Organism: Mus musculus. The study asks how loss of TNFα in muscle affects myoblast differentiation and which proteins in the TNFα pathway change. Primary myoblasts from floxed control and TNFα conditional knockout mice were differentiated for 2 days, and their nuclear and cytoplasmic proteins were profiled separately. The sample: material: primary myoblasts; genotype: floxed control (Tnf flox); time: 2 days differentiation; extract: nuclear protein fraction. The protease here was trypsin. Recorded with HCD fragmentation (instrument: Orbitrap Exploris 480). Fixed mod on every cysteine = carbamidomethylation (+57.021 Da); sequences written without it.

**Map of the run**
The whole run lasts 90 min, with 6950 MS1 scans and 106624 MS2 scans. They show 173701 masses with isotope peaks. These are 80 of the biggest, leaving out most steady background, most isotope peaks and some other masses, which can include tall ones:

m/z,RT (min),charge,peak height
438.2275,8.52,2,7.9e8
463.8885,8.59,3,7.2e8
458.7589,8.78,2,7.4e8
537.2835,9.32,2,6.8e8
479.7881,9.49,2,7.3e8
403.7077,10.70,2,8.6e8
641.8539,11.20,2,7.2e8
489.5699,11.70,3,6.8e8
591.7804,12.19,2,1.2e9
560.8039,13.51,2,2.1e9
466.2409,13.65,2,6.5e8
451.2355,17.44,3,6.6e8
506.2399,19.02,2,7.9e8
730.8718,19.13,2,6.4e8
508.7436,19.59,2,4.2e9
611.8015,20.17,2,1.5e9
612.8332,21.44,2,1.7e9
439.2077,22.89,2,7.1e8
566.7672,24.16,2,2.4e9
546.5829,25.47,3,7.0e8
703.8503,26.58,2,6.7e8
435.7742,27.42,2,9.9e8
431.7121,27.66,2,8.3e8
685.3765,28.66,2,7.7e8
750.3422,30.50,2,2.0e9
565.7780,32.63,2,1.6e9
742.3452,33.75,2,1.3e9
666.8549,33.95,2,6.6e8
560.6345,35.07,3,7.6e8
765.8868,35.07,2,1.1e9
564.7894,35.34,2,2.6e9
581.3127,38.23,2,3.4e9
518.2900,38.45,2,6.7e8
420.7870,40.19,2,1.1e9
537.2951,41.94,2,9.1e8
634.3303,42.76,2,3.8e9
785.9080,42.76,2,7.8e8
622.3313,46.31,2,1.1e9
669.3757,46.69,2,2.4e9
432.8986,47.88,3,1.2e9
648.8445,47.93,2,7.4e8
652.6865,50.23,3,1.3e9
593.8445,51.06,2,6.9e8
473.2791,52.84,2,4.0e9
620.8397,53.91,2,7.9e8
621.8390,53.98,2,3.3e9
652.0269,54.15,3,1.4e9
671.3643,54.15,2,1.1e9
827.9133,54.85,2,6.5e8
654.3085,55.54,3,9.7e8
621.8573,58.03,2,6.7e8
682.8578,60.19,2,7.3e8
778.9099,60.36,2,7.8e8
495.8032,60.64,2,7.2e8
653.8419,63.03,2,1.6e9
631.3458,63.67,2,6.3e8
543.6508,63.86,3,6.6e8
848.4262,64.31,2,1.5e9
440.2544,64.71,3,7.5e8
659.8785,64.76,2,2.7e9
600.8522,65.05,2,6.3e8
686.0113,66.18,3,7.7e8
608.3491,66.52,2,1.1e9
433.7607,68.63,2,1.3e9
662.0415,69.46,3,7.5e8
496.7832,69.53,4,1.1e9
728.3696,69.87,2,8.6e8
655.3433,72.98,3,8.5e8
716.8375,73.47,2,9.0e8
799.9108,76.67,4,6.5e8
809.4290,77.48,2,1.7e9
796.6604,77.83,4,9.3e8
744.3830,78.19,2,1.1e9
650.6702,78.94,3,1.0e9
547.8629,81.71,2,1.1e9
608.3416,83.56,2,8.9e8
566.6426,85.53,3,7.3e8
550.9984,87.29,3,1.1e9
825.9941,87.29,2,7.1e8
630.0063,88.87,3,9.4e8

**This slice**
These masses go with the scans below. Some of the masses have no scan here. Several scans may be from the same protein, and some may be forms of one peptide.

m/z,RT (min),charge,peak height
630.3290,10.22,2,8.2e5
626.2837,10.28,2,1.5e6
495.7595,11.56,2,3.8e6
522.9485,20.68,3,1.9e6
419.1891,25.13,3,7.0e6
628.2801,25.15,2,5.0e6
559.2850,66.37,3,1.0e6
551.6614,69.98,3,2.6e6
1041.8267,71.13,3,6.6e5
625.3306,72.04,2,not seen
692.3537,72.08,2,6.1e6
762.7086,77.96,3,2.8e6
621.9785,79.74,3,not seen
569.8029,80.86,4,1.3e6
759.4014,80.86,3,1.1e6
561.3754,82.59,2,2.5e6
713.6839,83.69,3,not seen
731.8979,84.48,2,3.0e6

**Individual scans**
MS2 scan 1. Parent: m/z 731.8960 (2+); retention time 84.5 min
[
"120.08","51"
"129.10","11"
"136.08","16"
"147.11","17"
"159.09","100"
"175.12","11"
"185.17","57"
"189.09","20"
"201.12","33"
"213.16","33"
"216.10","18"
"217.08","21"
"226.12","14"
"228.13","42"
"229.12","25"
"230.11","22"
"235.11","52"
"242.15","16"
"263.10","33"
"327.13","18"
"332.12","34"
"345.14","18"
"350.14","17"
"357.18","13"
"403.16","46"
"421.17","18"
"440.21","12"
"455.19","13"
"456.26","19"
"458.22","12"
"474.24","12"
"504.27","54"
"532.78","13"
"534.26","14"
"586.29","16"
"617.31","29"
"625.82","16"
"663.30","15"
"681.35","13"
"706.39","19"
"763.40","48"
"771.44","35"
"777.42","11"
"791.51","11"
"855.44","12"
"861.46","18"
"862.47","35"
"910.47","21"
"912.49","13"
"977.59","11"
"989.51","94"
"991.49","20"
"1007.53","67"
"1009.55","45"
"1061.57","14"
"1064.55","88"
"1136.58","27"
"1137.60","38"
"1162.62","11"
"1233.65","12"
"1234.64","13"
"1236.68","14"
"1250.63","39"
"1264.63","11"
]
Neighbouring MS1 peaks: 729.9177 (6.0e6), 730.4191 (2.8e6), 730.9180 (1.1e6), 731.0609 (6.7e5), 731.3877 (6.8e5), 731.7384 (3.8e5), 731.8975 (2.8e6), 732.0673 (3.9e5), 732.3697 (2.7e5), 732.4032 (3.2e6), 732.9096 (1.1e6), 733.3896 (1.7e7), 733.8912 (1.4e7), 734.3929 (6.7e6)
Assignments:
147.11: y1 +K
706.39: y7
763.40: y8 +G
910.47: y9 +F
1007.53: y10 +P
504.27: y10(2+)
1064.55: y11 +G
532.78: y11(2+)
1250.63: y12 +W
625.82: y12(2+)
213.16: b2 +VI
456.26: b4 +WG
129.10: y1-18
617.31: y12-17(2+)
185.17: a2
228.13: internal-GGI
120.08: imm(F)
159.09: imm(W)
Peptide: VIWGPFGGGIFGQK, 0.99
From: Rho GTPase-activating protein 24 (Arhgap24, Q8C4V1)

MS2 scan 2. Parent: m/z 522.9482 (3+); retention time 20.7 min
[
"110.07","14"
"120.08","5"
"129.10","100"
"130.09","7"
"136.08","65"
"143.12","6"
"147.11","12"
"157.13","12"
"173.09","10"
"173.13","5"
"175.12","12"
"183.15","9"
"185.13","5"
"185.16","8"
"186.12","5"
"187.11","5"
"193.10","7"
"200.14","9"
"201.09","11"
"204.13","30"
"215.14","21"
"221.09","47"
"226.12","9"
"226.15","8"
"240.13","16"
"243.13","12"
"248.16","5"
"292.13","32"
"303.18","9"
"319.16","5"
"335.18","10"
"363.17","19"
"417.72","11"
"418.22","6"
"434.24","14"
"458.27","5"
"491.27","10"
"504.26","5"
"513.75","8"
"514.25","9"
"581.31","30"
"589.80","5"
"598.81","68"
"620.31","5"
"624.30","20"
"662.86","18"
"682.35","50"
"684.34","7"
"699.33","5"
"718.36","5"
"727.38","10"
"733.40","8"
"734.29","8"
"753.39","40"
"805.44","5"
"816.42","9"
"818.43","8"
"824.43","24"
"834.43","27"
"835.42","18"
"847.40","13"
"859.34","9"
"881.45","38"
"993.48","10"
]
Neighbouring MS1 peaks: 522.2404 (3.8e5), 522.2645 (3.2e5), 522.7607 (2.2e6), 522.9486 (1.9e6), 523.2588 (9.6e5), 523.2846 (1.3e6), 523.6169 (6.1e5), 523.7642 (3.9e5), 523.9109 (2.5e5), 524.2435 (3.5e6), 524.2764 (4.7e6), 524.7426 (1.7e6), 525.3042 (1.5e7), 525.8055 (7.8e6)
Assignments:
147.11: y1 +K
204.13: y2 +G
319.16: y3 +D
624.30: y6 +SFA
834.43: y8 +PI
417.72: y8(2+)
598.81: y12(2+)
662.86: y13(2+) +K
727.38: y14(2+) +E
243.13: b2 +IE
733.40: b7
682.35: b13(2+)
129.10: y1-18
130.09: y1-17
186.12: y2-18
187.11: y2-17
816.42: y8-18
589.80: y12-18(2+)
215.14: a2
226.12: internal-PGA
363.17: internal-PGAH
110.07: imm(H)
120.08: imm(F)
Peptide: IEKPGAHPISFADGK, 0.99
From: E3 ubiquitin-protein ligase UHRF2 (Uhrf2, Q7TMI3)
Probably mixed in: YGAATFTSAR (2+), giving y1 175.12, b2 221.09, b3 292.13, y4 434.24, y5 581.31, y7 753.39, y8 824.43, y9 881.45

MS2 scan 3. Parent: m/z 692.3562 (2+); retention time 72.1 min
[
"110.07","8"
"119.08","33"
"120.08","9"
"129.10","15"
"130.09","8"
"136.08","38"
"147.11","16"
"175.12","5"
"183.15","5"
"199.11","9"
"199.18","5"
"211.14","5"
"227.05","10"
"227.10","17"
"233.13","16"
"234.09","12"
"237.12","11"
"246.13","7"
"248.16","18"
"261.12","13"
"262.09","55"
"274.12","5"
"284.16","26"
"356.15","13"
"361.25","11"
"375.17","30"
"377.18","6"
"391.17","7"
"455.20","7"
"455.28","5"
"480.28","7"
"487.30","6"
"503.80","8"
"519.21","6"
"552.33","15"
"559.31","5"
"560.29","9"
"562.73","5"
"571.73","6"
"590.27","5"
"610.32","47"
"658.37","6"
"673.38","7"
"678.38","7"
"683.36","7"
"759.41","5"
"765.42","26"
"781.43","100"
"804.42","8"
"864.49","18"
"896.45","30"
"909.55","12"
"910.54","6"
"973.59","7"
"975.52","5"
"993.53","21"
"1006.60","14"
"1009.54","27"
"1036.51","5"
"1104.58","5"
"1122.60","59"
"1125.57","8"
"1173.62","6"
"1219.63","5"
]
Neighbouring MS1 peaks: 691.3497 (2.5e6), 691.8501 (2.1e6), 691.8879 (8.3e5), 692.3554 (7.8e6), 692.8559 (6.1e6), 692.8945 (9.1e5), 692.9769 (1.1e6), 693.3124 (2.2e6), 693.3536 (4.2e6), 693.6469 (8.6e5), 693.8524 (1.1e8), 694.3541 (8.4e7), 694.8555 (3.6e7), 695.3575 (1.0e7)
Assignments:
147.11: y1 +K
480.28: y4 +GLY
781.43: y7 +PGF
896.45: y8 +D
1009.54: y9 +I
262.09: b2 +TC
375.17: b3 +L
129.10: y1-18
130.09: y1-17
234.09: a2
246.13: internal-CL-28
274.12: internal-CL
120.08: imm(F)
136.08: imm(Y)
Peptide: TCLIDPGFGLYK, 0.99
From: E3 ubiquitin-protein ligase UHRF2 (Uhrf2, Q7TMI3)
Probably mixed in: PSQMEHAMETMMLTFHR (3+), giving y1 175.12, y4 560.29, y5 673.38, y6 804.42, y8 1036.51

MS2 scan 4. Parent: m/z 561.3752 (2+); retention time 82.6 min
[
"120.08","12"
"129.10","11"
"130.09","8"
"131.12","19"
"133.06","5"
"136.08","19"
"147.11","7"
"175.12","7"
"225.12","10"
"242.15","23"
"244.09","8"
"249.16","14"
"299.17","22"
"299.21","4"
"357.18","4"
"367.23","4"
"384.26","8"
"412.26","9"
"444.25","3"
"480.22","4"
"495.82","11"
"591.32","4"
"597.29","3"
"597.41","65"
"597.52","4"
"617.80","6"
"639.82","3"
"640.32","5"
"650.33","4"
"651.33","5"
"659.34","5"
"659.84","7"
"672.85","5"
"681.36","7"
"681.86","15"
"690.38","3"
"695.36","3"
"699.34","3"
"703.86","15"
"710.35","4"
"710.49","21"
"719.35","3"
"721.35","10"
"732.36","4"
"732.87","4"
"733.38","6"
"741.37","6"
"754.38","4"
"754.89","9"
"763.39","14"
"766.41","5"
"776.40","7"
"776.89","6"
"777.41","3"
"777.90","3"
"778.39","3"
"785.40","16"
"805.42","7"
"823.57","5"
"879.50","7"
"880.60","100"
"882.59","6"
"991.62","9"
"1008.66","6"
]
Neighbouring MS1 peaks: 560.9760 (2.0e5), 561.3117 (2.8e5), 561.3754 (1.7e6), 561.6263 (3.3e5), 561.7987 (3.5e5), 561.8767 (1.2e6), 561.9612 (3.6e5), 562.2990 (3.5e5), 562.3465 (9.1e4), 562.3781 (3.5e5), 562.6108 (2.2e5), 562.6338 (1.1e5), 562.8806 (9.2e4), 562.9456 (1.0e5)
Assignments:
175.12: y1 +R
597.41: y5
299.21: y5(2+)
710.49: y6 +I
823.57: y7 +L
880.60: y8 +G
1008.66: y9 +Q
242.15: b2 +IQ
299.17: b3 +G
412.26: b4 +L
384.26: y3-17
225.12: b2-17
Peptide: IQGLIPVLLR, 0.99
From: Atypical kinase COQ8B, mitochondrial (Coq8b, Q566J8)
Probably mixed in: HENVIGLLDVFTPAR (3+), giving y4 444.25, b4 480.22, b6 650.33, y7 805.42

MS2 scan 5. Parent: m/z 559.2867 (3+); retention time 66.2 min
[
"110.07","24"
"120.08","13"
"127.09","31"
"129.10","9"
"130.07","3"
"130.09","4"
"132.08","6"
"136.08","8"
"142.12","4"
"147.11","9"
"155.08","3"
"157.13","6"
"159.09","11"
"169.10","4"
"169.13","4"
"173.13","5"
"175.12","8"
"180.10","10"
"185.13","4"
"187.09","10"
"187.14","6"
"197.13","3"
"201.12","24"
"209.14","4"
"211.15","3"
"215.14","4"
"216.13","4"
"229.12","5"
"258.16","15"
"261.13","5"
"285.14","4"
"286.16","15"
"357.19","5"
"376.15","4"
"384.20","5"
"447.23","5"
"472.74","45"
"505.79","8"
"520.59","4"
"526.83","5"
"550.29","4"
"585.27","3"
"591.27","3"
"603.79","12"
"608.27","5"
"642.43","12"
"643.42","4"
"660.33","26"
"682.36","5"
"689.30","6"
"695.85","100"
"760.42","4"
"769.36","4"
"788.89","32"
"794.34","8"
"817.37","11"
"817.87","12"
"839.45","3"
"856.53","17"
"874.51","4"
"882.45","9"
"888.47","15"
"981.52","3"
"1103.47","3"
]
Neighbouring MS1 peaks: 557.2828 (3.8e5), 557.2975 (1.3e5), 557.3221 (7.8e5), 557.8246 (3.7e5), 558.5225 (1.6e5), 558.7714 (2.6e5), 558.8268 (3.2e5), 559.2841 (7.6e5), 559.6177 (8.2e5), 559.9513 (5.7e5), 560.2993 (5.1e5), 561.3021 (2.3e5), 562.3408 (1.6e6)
Assignments:
175.12: y1 +R
689.30: y5
472.74: y7(2+) +VR
603.79: y9(2+) +FD
660.33: y10(2+) +L
695.85: y11(2+) +A
788.89: y12(2+) +W
286.16: b2 +VW
357.19: b3 +A
258.16: a2
157.13: internal-AL-28
185.13: internal-AL
447.23: internal-ALFD
120.08: imm(F)
159.09: imm(W)
Peptide: VWALFDVRPECQR, 0.99
From: E3 ubiquitin-protein ligase UHRF2 (Uhrf2, Q7TMI3)

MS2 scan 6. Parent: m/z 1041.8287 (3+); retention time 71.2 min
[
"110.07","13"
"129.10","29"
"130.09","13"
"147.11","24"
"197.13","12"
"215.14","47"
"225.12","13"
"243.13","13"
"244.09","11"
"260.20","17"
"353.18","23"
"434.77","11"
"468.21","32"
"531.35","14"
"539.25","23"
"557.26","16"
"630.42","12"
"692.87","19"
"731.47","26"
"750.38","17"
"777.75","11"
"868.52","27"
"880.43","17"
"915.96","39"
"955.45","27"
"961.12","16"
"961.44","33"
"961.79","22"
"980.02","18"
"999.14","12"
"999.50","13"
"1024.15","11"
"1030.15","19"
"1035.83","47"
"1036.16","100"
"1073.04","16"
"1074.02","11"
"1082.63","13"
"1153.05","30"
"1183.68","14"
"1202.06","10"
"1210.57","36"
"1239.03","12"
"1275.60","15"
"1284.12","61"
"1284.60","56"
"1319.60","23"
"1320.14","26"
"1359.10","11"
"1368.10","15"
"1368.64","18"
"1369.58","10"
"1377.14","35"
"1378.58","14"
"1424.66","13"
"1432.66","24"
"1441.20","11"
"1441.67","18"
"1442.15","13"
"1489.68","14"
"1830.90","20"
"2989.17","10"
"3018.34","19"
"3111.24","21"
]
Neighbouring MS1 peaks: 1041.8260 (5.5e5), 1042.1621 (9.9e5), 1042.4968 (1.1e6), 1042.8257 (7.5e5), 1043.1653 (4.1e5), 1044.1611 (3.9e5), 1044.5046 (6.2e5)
Assignments:
147.11: y1 +K
260.20: y2 +L
531.35: y5 +ASL
630.42: y6 +V
731.47: y7 +T
868.52: y8 +H
434.77: y8(2+)
1082.63: y10 +DV
1183.68: y11 +T
692.87: y13(2+) +SN
750.38: y14(2+) +D
1830.90: y17 +PSF
915.96: y17(2+)
980.02: y18(2+) +K
1073.04: y20(2+) +GE
1153.05: y21(2+) +C
1210.57: y22(2+) +D
1284.12: y23(2+) +F
1319.60: y24(2+) +A
1377.14: y25(2+) +D
1441.20: y26(2+) +Q
243.13: b2 +EL
557.26: b5 +QDA
1432.66: b26(2+)
129.10: y1-18
130.09: y1-17
1202.06: y22-17(2+)
1275.60: y23-17(2+)
1368.64: y25-17(2+)
225.12: b2-18
353.18: b3-18
468.21: b4-18
539.25: b5-18
1239.03: b22-17(2+)
215.14: a2
1035.83: prec-18(3+)
1036.16: prec-17(3+)
244.09: internal-QD
110.07: imm(H)
Peptide: ELQDAFDCGEKPSFDSNTDVHTVASLLK, 0.99
From: Rho GTPase-activating protein 24 (Arhgap24, Q8C4V1)

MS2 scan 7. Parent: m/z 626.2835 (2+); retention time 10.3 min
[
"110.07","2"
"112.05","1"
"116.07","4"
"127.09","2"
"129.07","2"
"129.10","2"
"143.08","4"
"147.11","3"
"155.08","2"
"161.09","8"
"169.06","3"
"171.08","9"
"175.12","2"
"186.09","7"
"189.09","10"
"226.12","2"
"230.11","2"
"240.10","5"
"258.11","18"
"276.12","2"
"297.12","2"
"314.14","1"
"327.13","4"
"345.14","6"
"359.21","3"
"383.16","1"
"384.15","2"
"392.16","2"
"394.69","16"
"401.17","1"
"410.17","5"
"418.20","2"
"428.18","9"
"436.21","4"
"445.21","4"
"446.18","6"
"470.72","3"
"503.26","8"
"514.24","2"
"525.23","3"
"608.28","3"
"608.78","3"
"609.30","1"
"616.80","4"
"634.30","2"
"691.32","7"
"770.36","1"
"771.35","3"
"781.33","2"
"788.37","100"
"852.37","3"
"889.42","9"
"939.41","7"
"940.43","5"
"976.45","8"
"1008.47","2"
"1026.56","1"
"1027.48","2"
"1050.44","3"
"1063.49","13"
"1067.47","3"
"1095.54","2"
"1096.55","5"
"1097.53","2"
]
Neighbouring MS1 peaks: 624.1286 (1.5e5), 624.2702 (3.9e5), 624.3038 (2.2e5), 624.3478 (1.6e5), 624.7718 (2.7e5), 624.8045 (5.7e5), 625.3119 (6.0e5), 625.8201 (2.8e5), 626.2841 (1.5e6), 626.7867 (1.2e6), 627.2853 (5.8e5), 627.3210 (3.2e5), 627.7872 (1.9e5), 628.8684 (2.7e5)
Assignments:
175.12: y1 +R
359.21: y3 +PS
503.26: y5 +GS
634.30: y6 +M
691.32: y7 +G
788.37: y8 +P
394.69: y8(2+)
889.42: y9 +T
445.21: y9(2+)
976.45: y10 +S
1063.49: y11 +S
189.09: b2 +ST
276.12: b3 +S
770.36: y8-18
771.35: y8-17
436.21: y9-18(2+)
171.08: b2-18
258.11: b3-18
345.14: b4-18
161.09: a2
127.09: internal-PG-28
155.08: internal-PG
Peptide: STSSTPGMGSPSR, 0.90
From: Liprin-beta-1 (Ppfibp1, Q8C8U0)

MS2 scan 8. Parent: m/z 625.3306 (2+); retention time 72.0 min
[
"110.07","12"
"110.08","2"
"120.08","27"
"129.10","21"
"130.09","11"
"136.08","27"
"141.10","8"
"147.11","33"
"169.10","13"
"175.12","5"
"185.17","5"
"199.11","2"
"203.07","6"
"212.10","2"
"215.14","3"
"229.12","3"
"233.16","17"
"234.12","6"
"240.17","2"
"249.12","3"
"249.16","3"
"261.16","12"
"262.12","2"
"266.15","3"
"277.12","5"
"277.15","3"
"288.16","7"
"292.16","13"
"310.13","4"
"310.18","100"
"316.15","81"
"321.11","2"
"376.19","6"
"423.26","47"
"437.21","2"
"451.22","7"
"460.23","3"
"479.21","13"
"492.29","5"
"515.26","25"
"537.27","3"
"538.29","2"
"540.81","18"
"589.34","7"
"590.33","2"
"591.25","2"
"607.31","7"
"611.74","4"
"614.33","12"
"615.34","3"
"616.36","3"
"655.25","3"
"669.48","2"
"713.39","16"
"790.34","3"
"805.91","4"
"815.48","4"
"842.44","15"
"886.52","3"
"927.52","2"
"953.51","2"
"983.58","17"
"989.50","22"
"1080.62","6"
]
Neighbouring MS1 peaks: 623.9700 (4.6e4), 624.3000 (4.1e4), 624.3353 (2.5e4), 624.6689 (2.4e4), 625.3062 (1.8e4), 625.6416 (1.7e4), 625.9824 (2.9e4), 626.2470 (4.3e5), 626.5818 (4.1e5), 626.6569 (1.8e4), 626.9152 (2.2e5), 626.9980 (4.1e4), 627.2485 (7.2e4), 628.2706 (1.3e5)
Assignments:
175.12: y1 +R
515.26: y5
614.33: y6 +V
713.39: y7 +V
842.44: y8 +E
989.50: y9 +F
261.16: b2 +FL
537.27: b4 +FE
233.16: a2
212.10: internal-PGG
376.19: internal-FEV
120.08: imm(F)
Peptide: FLFEVVPGGER, 0.90
From: a variant or close relative of Rho GTPase-activating protein 24 (Arhgap24, Q8C4V1)

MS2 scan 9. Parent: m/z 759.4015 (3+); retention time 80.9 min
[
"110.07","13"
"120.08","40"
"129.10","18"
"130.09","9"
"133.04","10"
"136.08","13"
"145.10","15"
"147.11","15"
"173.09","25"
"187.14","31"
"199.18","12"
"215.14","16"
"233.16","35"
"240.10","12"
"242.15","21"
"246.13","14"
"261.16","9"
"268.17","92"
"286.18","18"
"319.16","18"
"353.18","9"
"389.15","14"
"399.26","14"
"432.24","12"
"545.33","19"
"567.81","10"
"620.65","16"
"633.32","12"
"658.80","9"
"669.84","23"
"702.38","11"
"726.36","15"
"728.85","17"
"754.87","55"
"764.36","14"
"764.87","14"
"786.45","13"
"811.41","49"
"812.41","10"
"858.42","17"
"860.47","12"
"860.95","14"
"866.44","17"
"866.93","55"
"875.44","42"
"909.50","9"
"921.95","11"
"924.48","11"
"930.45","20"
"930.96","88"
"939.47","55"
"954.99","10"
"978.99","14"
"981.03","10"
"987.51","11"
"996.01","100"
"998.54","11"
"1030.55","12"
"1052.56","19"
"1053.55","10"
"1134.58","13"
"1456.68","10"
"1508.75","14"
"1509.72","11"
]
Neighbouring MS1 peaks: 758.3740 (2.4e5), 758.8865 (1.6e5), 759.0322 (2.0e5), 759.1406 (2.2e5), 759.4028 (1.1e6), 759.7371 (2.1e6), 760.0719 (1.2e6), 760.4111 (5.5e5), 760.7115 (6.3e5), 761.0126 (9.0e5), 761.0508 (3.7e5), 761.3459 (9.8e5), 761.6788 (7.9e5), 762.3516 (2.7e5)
Assignments:
147.11: y1 +K
319.16: y3 +GD
432.24: y4 +L
545.33: y5 +L
860.47: y8 +TVD
1134.58: y10 +HH
633.32: y11(2+) +M
726.36: y12(2+) +W
1508.75: y13 +G
754.87: y13(2+)
811.41: y14(2+) +L
875.44: y15(2+) +Q
939.47: y16(2+) +Q
996.01: y17(2+) +L
1052.56: y18(2+) +I
173.09: b2 +AT
286.18: b3 +I
399.26: b4 +L
866.44: b15(2+)
129.10: y1-18
130.09: y1-17
866.93: y15-17(2+)
930.96: y16-17(2+)
268.17: b3-18
145.10: a2
187.14: internal-TI-28
215.14: internal-TI
242.15: internal-LQ
110.07: imm(H)
Peptide: ATILQQLGWMHHTVDLLGDK, 0.99
From: Lysine-specific demethylase 6A (Kdm6a, O70546)

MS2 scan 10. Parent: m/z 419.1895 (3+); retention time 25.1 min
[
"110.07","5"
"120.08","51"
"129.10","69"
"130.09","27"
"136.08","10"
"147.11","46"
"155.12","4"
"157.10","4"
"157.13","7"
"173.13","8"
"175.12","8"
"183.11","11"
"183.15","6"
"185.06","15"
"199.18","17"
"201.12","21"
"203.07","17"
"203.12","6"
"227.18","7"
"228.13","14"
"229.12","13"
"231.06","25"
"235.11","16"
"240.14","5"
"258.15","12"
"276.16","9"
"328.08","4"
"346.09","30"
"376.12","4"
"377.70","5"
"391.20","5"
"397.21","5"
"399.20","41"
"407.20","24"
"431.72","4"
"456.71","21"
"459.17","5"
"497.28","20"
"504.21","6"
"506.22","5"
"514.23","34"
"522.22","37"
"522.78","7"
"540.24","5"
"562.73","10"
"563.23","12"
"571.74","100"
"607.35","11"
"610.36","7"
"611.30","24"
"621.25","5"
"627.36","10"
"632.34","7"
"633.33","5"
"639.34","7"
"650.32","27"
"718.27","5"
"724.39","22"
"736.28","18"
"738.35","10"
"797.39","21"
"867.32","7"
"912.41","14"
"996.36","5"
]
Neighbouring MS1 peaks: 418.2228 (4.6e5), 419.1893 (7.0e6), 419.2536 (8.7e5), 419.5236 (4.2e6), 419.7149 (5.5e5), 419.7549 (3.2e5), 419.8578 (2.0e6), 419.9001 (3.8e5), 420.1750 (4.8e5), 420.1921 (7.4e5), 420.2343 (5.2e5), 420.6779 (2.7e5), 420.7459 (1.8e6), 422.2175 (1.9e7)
Assignments:
147.11: y1 +K
276.16: y2 +E
407.20: y3 +M
522.22: y4 +D
650.32: y5 +K
797.39: y6 +F
399.20: y6(2+)
912.41: y7 +D
456.71: y7(2+)
514.23: y8(2+) +D
571.74: y9(2+) +D
229.12: b2 +LD
459.17: b4 +DD
129.10: y1-18
130.09: y1-17
258.15: y2-18
504.21: y4-18
562.73: y9-18(2+)
563.23: y9-17(2+)
201.12: a2
203.07: internal-DD-28
231.06: internal-DD
346.09: internal-DDD
376.12: internal-DME
391.20: internal-DFK
120.08: imm(F)
Peptide: LDDDFKDMEK, 0.99
From: Endophilin-A2 (Sh3gl1, Q62419)

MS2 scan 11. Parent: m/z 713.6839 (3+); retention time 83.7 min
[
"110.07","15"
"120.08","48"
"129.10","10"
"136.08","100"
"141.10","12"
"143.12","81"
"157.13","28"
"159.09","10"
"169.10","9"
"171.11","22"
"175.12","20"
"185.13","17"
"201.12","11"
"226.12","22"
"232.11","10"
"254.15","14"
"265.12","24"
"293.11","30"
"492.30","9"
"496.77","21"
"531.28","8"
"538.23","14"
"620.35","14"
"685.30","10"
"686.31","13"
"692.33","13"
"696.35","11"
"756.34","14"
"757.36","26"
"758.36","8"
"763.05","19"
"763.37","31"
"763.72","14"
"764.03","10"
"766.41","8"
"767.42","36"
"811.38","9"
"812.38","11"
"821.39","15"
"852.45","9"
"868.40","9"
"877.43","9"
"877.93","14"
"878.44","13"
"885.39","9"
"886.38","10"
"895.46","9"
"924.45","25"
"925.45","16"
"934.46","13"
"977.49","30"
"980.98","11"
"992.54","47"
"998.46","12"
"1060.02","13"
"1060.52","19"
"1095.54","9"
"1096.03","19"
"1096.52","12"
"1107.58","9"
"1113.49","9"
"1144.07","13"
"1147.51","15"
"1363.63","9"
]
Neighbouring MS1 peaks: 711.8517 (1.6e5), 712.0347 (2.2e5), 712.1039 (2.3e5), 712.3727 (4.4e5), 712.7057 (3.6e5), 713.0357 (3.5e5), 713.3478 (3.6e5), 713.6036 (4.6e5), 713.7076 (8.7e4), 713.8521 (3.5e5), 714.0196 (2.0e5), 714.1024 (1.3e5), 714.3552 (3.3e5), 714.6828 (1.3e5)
Assignments:
175.12: y1 +R
492.30: y4 +GLF
620.35: y5 +Q
767.42: y6 +F
895.46: y7 +Q
992.54: y8 +P
496.77: y8(2+)
1107.58: y9 +D
686.31: b6
757.36: b7 +A
1147.51: b10 +FQD
878.44: y7-17
120.08: imm(F)
Peptide: VPSCLEAFQDPQFQGLFR, 0.99
From: AP-5 complex subunit zeta-1 (Ap5z1, Q3U829)

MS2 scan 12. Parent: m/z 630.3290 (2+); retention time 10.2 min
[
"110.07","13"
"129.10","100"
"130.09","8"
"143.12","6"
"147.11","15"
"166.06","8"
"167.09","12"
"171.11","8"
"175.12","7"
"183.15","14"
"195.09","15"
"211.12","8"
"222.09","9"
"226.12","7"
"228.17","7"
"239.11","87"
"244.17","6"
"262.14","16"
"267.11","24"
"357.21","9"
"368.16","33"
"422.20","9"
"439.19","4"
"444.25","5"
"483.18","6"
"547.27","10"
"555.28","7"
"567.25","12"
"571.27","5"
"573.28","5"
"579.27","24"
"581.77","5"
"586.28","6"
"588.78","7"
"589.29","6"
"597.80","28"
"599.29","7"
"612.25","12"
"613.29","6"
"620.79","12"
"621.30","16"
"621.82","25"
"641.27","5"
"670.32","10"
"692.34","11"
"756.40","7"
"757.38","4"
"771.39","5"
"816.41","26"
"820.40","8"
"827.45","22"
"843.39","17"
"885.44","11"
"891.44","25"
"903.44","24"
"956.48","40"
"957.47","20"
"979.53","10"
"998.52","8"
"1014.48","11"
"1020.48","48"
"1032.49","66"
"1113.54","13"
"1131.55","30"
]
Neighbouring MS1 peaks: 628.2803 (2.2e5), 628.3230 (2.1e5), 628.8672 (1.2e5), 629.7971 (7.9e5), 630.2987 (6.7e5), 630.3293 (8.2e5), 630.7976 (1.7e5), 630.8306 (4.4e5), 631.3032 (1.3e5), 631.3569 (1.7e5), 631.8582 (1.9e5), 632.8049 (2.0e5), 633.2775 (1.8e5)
Assignments:
147.11: y1 +K
262.14: y2 +D
816.41: y7
903.44: y8 +S
1032.49: y9 +E
1131.55: y10 +V
228.17: b2 +KV
357.21: b3 +E
444.25: b4 +S
771.39: b7 +PET
885.44: b8 +N
998.52: b9 +I
1113.54: b10 +D
129.10: y1-18
130.09: y1-17
1014.48: y9-18
621.82: prec-17(2+)
Peptide: KVESPETNIDK, 0.99
From: Zinc finger CCCH domain-containing protein 11A (Zc3h11a, Q6NZF1)
Probably mixed in: THEAQIQEM(ox)R (2+), giving y1 175.12, b2 239.11, b3 368.16, b4 439.19, b5 567.25, y5 692.34, y6 820.40, y7 891.44, y8 1020.48

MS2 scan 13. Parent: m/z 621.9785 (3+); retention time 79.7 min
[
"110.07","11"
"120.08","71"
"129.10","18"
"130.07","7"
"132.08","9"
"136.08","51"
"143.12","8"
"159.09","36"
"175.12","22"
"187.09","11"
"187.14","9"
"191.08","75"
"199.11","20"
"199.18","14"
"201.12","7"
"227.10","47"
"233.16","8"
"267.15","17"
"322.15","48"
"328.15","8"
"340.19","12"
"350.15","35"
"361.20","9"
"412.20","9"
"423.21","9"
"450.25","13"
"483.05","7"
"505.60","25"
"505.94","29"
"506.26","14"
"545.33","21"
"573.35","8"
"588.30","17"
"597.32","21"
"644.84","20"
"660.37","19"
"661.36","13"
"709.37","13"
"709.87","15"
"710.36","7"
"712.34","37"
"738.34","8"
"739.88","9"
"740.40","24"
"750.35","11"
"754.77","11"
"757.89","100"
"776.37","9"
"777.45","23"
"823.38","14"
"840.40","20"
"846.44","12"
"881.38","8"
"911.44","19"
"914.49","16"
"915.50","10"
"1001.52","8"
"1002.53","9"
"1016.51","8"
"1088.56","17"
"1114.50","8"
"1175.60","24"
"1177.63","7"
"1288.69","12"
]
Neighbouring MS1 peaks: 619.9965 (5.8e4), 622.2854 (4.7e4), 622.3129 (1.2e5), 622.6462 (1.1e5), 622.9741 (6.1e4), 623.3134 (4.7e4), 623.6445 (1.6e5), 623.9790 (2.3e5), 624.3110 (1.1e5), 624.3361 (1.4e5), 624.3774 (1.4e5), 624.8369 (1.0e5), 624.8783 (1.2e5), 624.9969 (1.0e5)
Assignments:
175.12: y1 +R
361.20: y2 +W
573.35: y4 +LV
777.45: y6 +GF
914.49: y7 +H
1001.52: y8 +S
1088.56: y9 +S
1175.60: y10 +S
588.30: y10(2+)
1288.69: y11 +I
644.84: y11(2+)
709.37: y12(2+) +E
757.89: y13(2+) +P
505.60: y13(3+)
350.15: b2 +YW
776.37: b6
322.15: a2
199.11: internal-PE-28
201.12: internal-IS
227.10: internal-PE
340.19: internal-PEI
110.07: imm(H)
120.08: imm(F)
136.08: imm(Y)
159.09: imm(W)
505.94: y13(3+) 13C
709.87: y12(2+) 13C
1002.53: y8 13C
Peptide: YWPEISSSHGFLVWR, 0.99
From: E3 ubiquitin-protein ligase UHRF2 (Uhrf2, Q7TMI3)
Probably mixed in: FFQPTEMAAQDFFQR (3+), giving y3 450.25, y4 597.32, y5 712.34, b6 750.35, y6 840.40, b7 881.38, y7 911.44

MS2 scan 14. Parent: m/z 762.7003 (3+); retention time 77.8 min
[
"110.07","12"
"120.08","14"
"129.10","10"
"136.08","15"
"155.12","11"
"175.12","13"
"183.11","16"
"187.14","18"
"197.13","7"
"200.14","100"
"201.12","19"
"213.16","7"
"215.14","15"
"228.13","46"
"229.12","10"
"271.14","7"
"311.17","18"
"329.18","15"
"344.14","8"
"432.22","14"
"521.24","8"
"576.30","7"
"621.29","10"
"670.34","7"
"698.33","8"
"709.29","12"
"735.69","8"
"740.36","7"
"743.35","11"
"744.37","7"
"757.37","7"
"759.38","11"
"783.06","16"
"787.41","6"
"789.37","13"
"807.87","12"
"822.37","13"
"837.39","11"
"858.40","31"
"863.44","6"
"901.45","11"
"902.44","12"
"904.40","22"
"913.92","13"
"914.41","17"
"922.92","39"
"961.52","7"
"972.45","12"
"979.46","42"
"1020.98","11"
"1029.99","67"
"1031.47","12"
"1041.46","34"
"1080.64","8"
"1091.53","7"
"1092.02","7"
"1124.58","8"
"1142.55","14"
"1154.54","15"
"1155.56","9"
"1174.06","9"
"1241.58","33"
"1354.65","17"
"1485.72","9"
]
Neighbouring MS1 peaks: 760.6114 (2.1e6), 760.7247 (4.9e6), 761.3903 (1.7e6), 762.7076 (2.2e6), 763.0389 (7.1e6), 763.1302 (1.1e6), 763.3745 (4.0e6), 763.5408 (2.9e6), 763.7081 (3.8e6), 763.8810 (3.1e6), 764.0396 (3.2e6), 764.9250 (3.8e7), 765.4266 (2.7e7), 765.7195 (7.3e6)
Assignments:
175.12: y1 +R
432.22: y3 +QE
789.37: y6 +ELD
904.40: y7 +D
1041.46: y8 +H
521.24: y8(2+)
1154.54: y9 +L
1241.58: y10 +S
621.29: y10(2+)
1354.65: y11 +L
1485.72: y12 +M
743.35: y12(2+)
807.87: y13(2+) +E
858.40: y14(2+) +T
922.92: y15(2+) +E
979.46: y16(2+) +L
1029.99: y17(2+) +T
228.13: b2 +NL
329.18: b3 +T
913.92: y15-18(2+)
1020.98: y17-18(2+)
311.17: b3-18
740.36: b13-18(2+)
200.14: a2
183.11: internal-LS-18
187.14: internal-LT-28
197.13: internal-LT-18
201.12: internal-LS
215.14: internal-LT
229.12: internal-LD
110.07: imm(H)
914.41: y15-18(2+) 13C
Peptide: NLTLETEMLSLHDELDQER, 0.99
From: Rho GTPase-activating protein 24 (Arhgap24, Q8C4V1)

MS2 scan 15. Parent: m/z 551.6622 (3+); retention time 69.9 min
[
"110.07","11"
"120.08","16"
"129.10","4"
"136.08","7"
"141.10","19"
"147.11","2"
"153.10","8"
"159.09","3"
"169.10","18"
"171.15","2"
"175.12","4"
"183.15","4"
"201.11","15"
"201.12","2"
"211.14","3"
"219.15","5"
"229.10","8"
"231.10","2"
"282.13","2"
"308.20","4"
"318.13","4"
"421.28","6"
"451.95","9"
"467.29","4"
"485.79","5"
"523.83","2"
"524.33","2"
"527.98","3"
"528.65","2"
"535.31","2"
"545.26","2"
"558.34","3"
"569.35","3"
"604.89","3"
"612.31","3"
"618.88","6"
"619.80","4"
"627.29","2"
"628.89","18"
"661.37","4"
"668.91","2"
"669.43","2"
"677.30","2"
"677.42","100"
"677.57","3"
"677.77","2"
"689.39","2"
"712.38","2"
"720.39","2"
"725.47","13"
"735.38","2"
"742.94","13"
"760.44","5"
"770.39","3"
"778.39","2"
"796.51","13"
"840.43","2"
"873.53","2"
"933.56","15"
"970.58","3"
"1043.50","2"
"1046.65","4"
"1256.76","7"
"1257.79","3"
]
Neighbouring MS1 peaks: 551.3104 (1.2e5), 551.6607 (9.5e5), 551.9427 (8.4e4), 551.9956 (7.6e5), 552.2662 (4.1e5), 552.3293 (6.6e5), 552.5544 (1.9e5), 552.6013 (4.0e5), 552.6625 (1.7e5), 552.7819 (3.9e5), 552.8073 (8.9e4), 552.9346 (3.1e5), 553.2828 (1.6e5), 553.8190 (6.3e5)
Assignments: none
Peptide: none found

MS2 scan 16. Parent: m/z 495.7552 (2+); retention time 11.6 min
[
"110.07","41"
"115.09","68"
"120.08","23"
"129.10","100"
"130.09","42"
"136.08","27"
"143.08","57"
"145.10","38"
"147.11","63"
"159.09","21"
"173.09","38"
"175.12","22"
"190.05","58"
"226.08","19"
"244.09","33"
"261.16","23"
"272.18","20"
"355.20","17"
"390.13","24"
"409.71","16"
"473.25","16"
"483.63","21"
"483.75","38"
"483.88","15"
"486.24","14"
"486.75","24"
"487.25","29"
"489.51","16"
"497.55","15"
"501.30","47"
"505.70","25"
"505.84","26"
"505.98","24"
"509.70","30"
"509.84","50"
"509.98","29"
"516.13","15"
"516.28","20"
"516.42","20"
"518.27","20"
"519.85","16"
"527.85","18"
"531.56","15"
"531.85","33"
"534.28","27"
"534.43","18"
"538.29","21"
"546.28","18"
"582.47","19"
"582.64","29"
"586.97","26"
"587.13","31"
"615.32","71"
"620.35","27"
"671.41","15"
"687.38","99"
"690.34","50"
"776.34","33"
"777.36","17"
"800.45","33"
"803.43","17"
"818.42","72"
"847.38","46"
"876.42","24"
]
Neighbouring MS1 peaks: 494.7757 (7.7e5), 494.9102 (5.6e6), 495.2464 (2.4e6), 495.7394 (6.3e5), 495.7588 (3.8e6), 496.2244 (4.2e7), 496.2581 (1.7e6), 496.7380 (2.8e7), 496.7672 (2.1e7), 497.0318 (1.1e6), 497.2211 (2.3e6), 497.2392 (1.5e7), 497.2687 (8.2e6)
Assignments:
147.11: y1 +K
261.16: y2 +N
687.38: y6
818.42: y7 +M
409.71: y7(2+)
173.09: b2 +AT
129.10: y1-18
130.09: y1-17
145.10: a2
Peptide: ATMGQLQNK, 0.98
From: Rho GTPase-activating protein 24 (Arhgap24, Q8C4V1)

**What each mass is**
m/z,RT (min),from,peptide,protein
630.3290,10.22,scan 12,KVESPETNIDK,Zc3h11a
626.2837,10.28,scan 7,STSSTPGMGSPSR,Ppfibp1
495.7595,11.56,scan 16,ATMGQLQNK,Arhgap24
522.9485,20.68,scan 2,IEKPGAHPISFADGK,Uhrf2
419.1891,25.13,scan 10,LDDDFKDMEK,Sh3gl1
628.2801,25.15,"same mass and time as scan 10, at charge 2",LDDDFKDMEK,Sh3gl1
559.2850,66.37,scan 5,VWALFDVRPECQR,Uhrf2
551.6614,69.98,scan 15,not assigned,-
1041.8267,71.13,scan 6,ELQDAFDCGEKPSFDSNTDVHTVASLLK,Arhgap24
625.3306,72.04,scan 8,FLFEVVPGGER,a variant or close relative of Arhgap24
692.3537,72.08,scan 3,TCLIDPGFGLYK,Uhrf2
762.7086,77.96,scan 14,NLTLETEMLSLHDELDQER,Arhgap24
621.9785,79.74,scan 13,YWPEISSSHGFLVWR,Uhrf2
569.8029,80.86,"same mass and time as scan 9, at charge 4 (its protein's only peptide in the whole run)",ATILQQLGWMHHTVDLLGDK,Kdm6a (rests on one peptide)
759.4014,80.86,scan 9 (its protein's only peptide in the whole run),ATILQQLGWMHHTVDLLGDK,Kdm6a (rests on one peptide)
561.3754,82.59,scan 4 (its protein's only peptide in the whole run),IQGLIPVLLR,Coq8b (rests on one peptide)
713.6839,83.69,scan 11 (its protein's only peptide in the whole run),VPSCLEAFQDPQFQGLFR,Ap5z1 (rests on one peptide)
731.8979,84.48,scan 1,VIWGPFGGGIFGQK,Arhgap24

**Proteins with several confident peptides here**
- Scans 1, 6, 8, 14 and 16: 5 peptides of Rho GTPase-activating protein 24 (Arhgap24, Q8C4V1) or of its close relatives.
- Scans 2, 3, 5 and 13: 4 peptides of E3 ubiquitin-protein ligase UHRF2 (Uhrf2, Q7TMI3). These scans cover residues 32-44, 118-129, 309-323 and 594-608 of its 803 residues.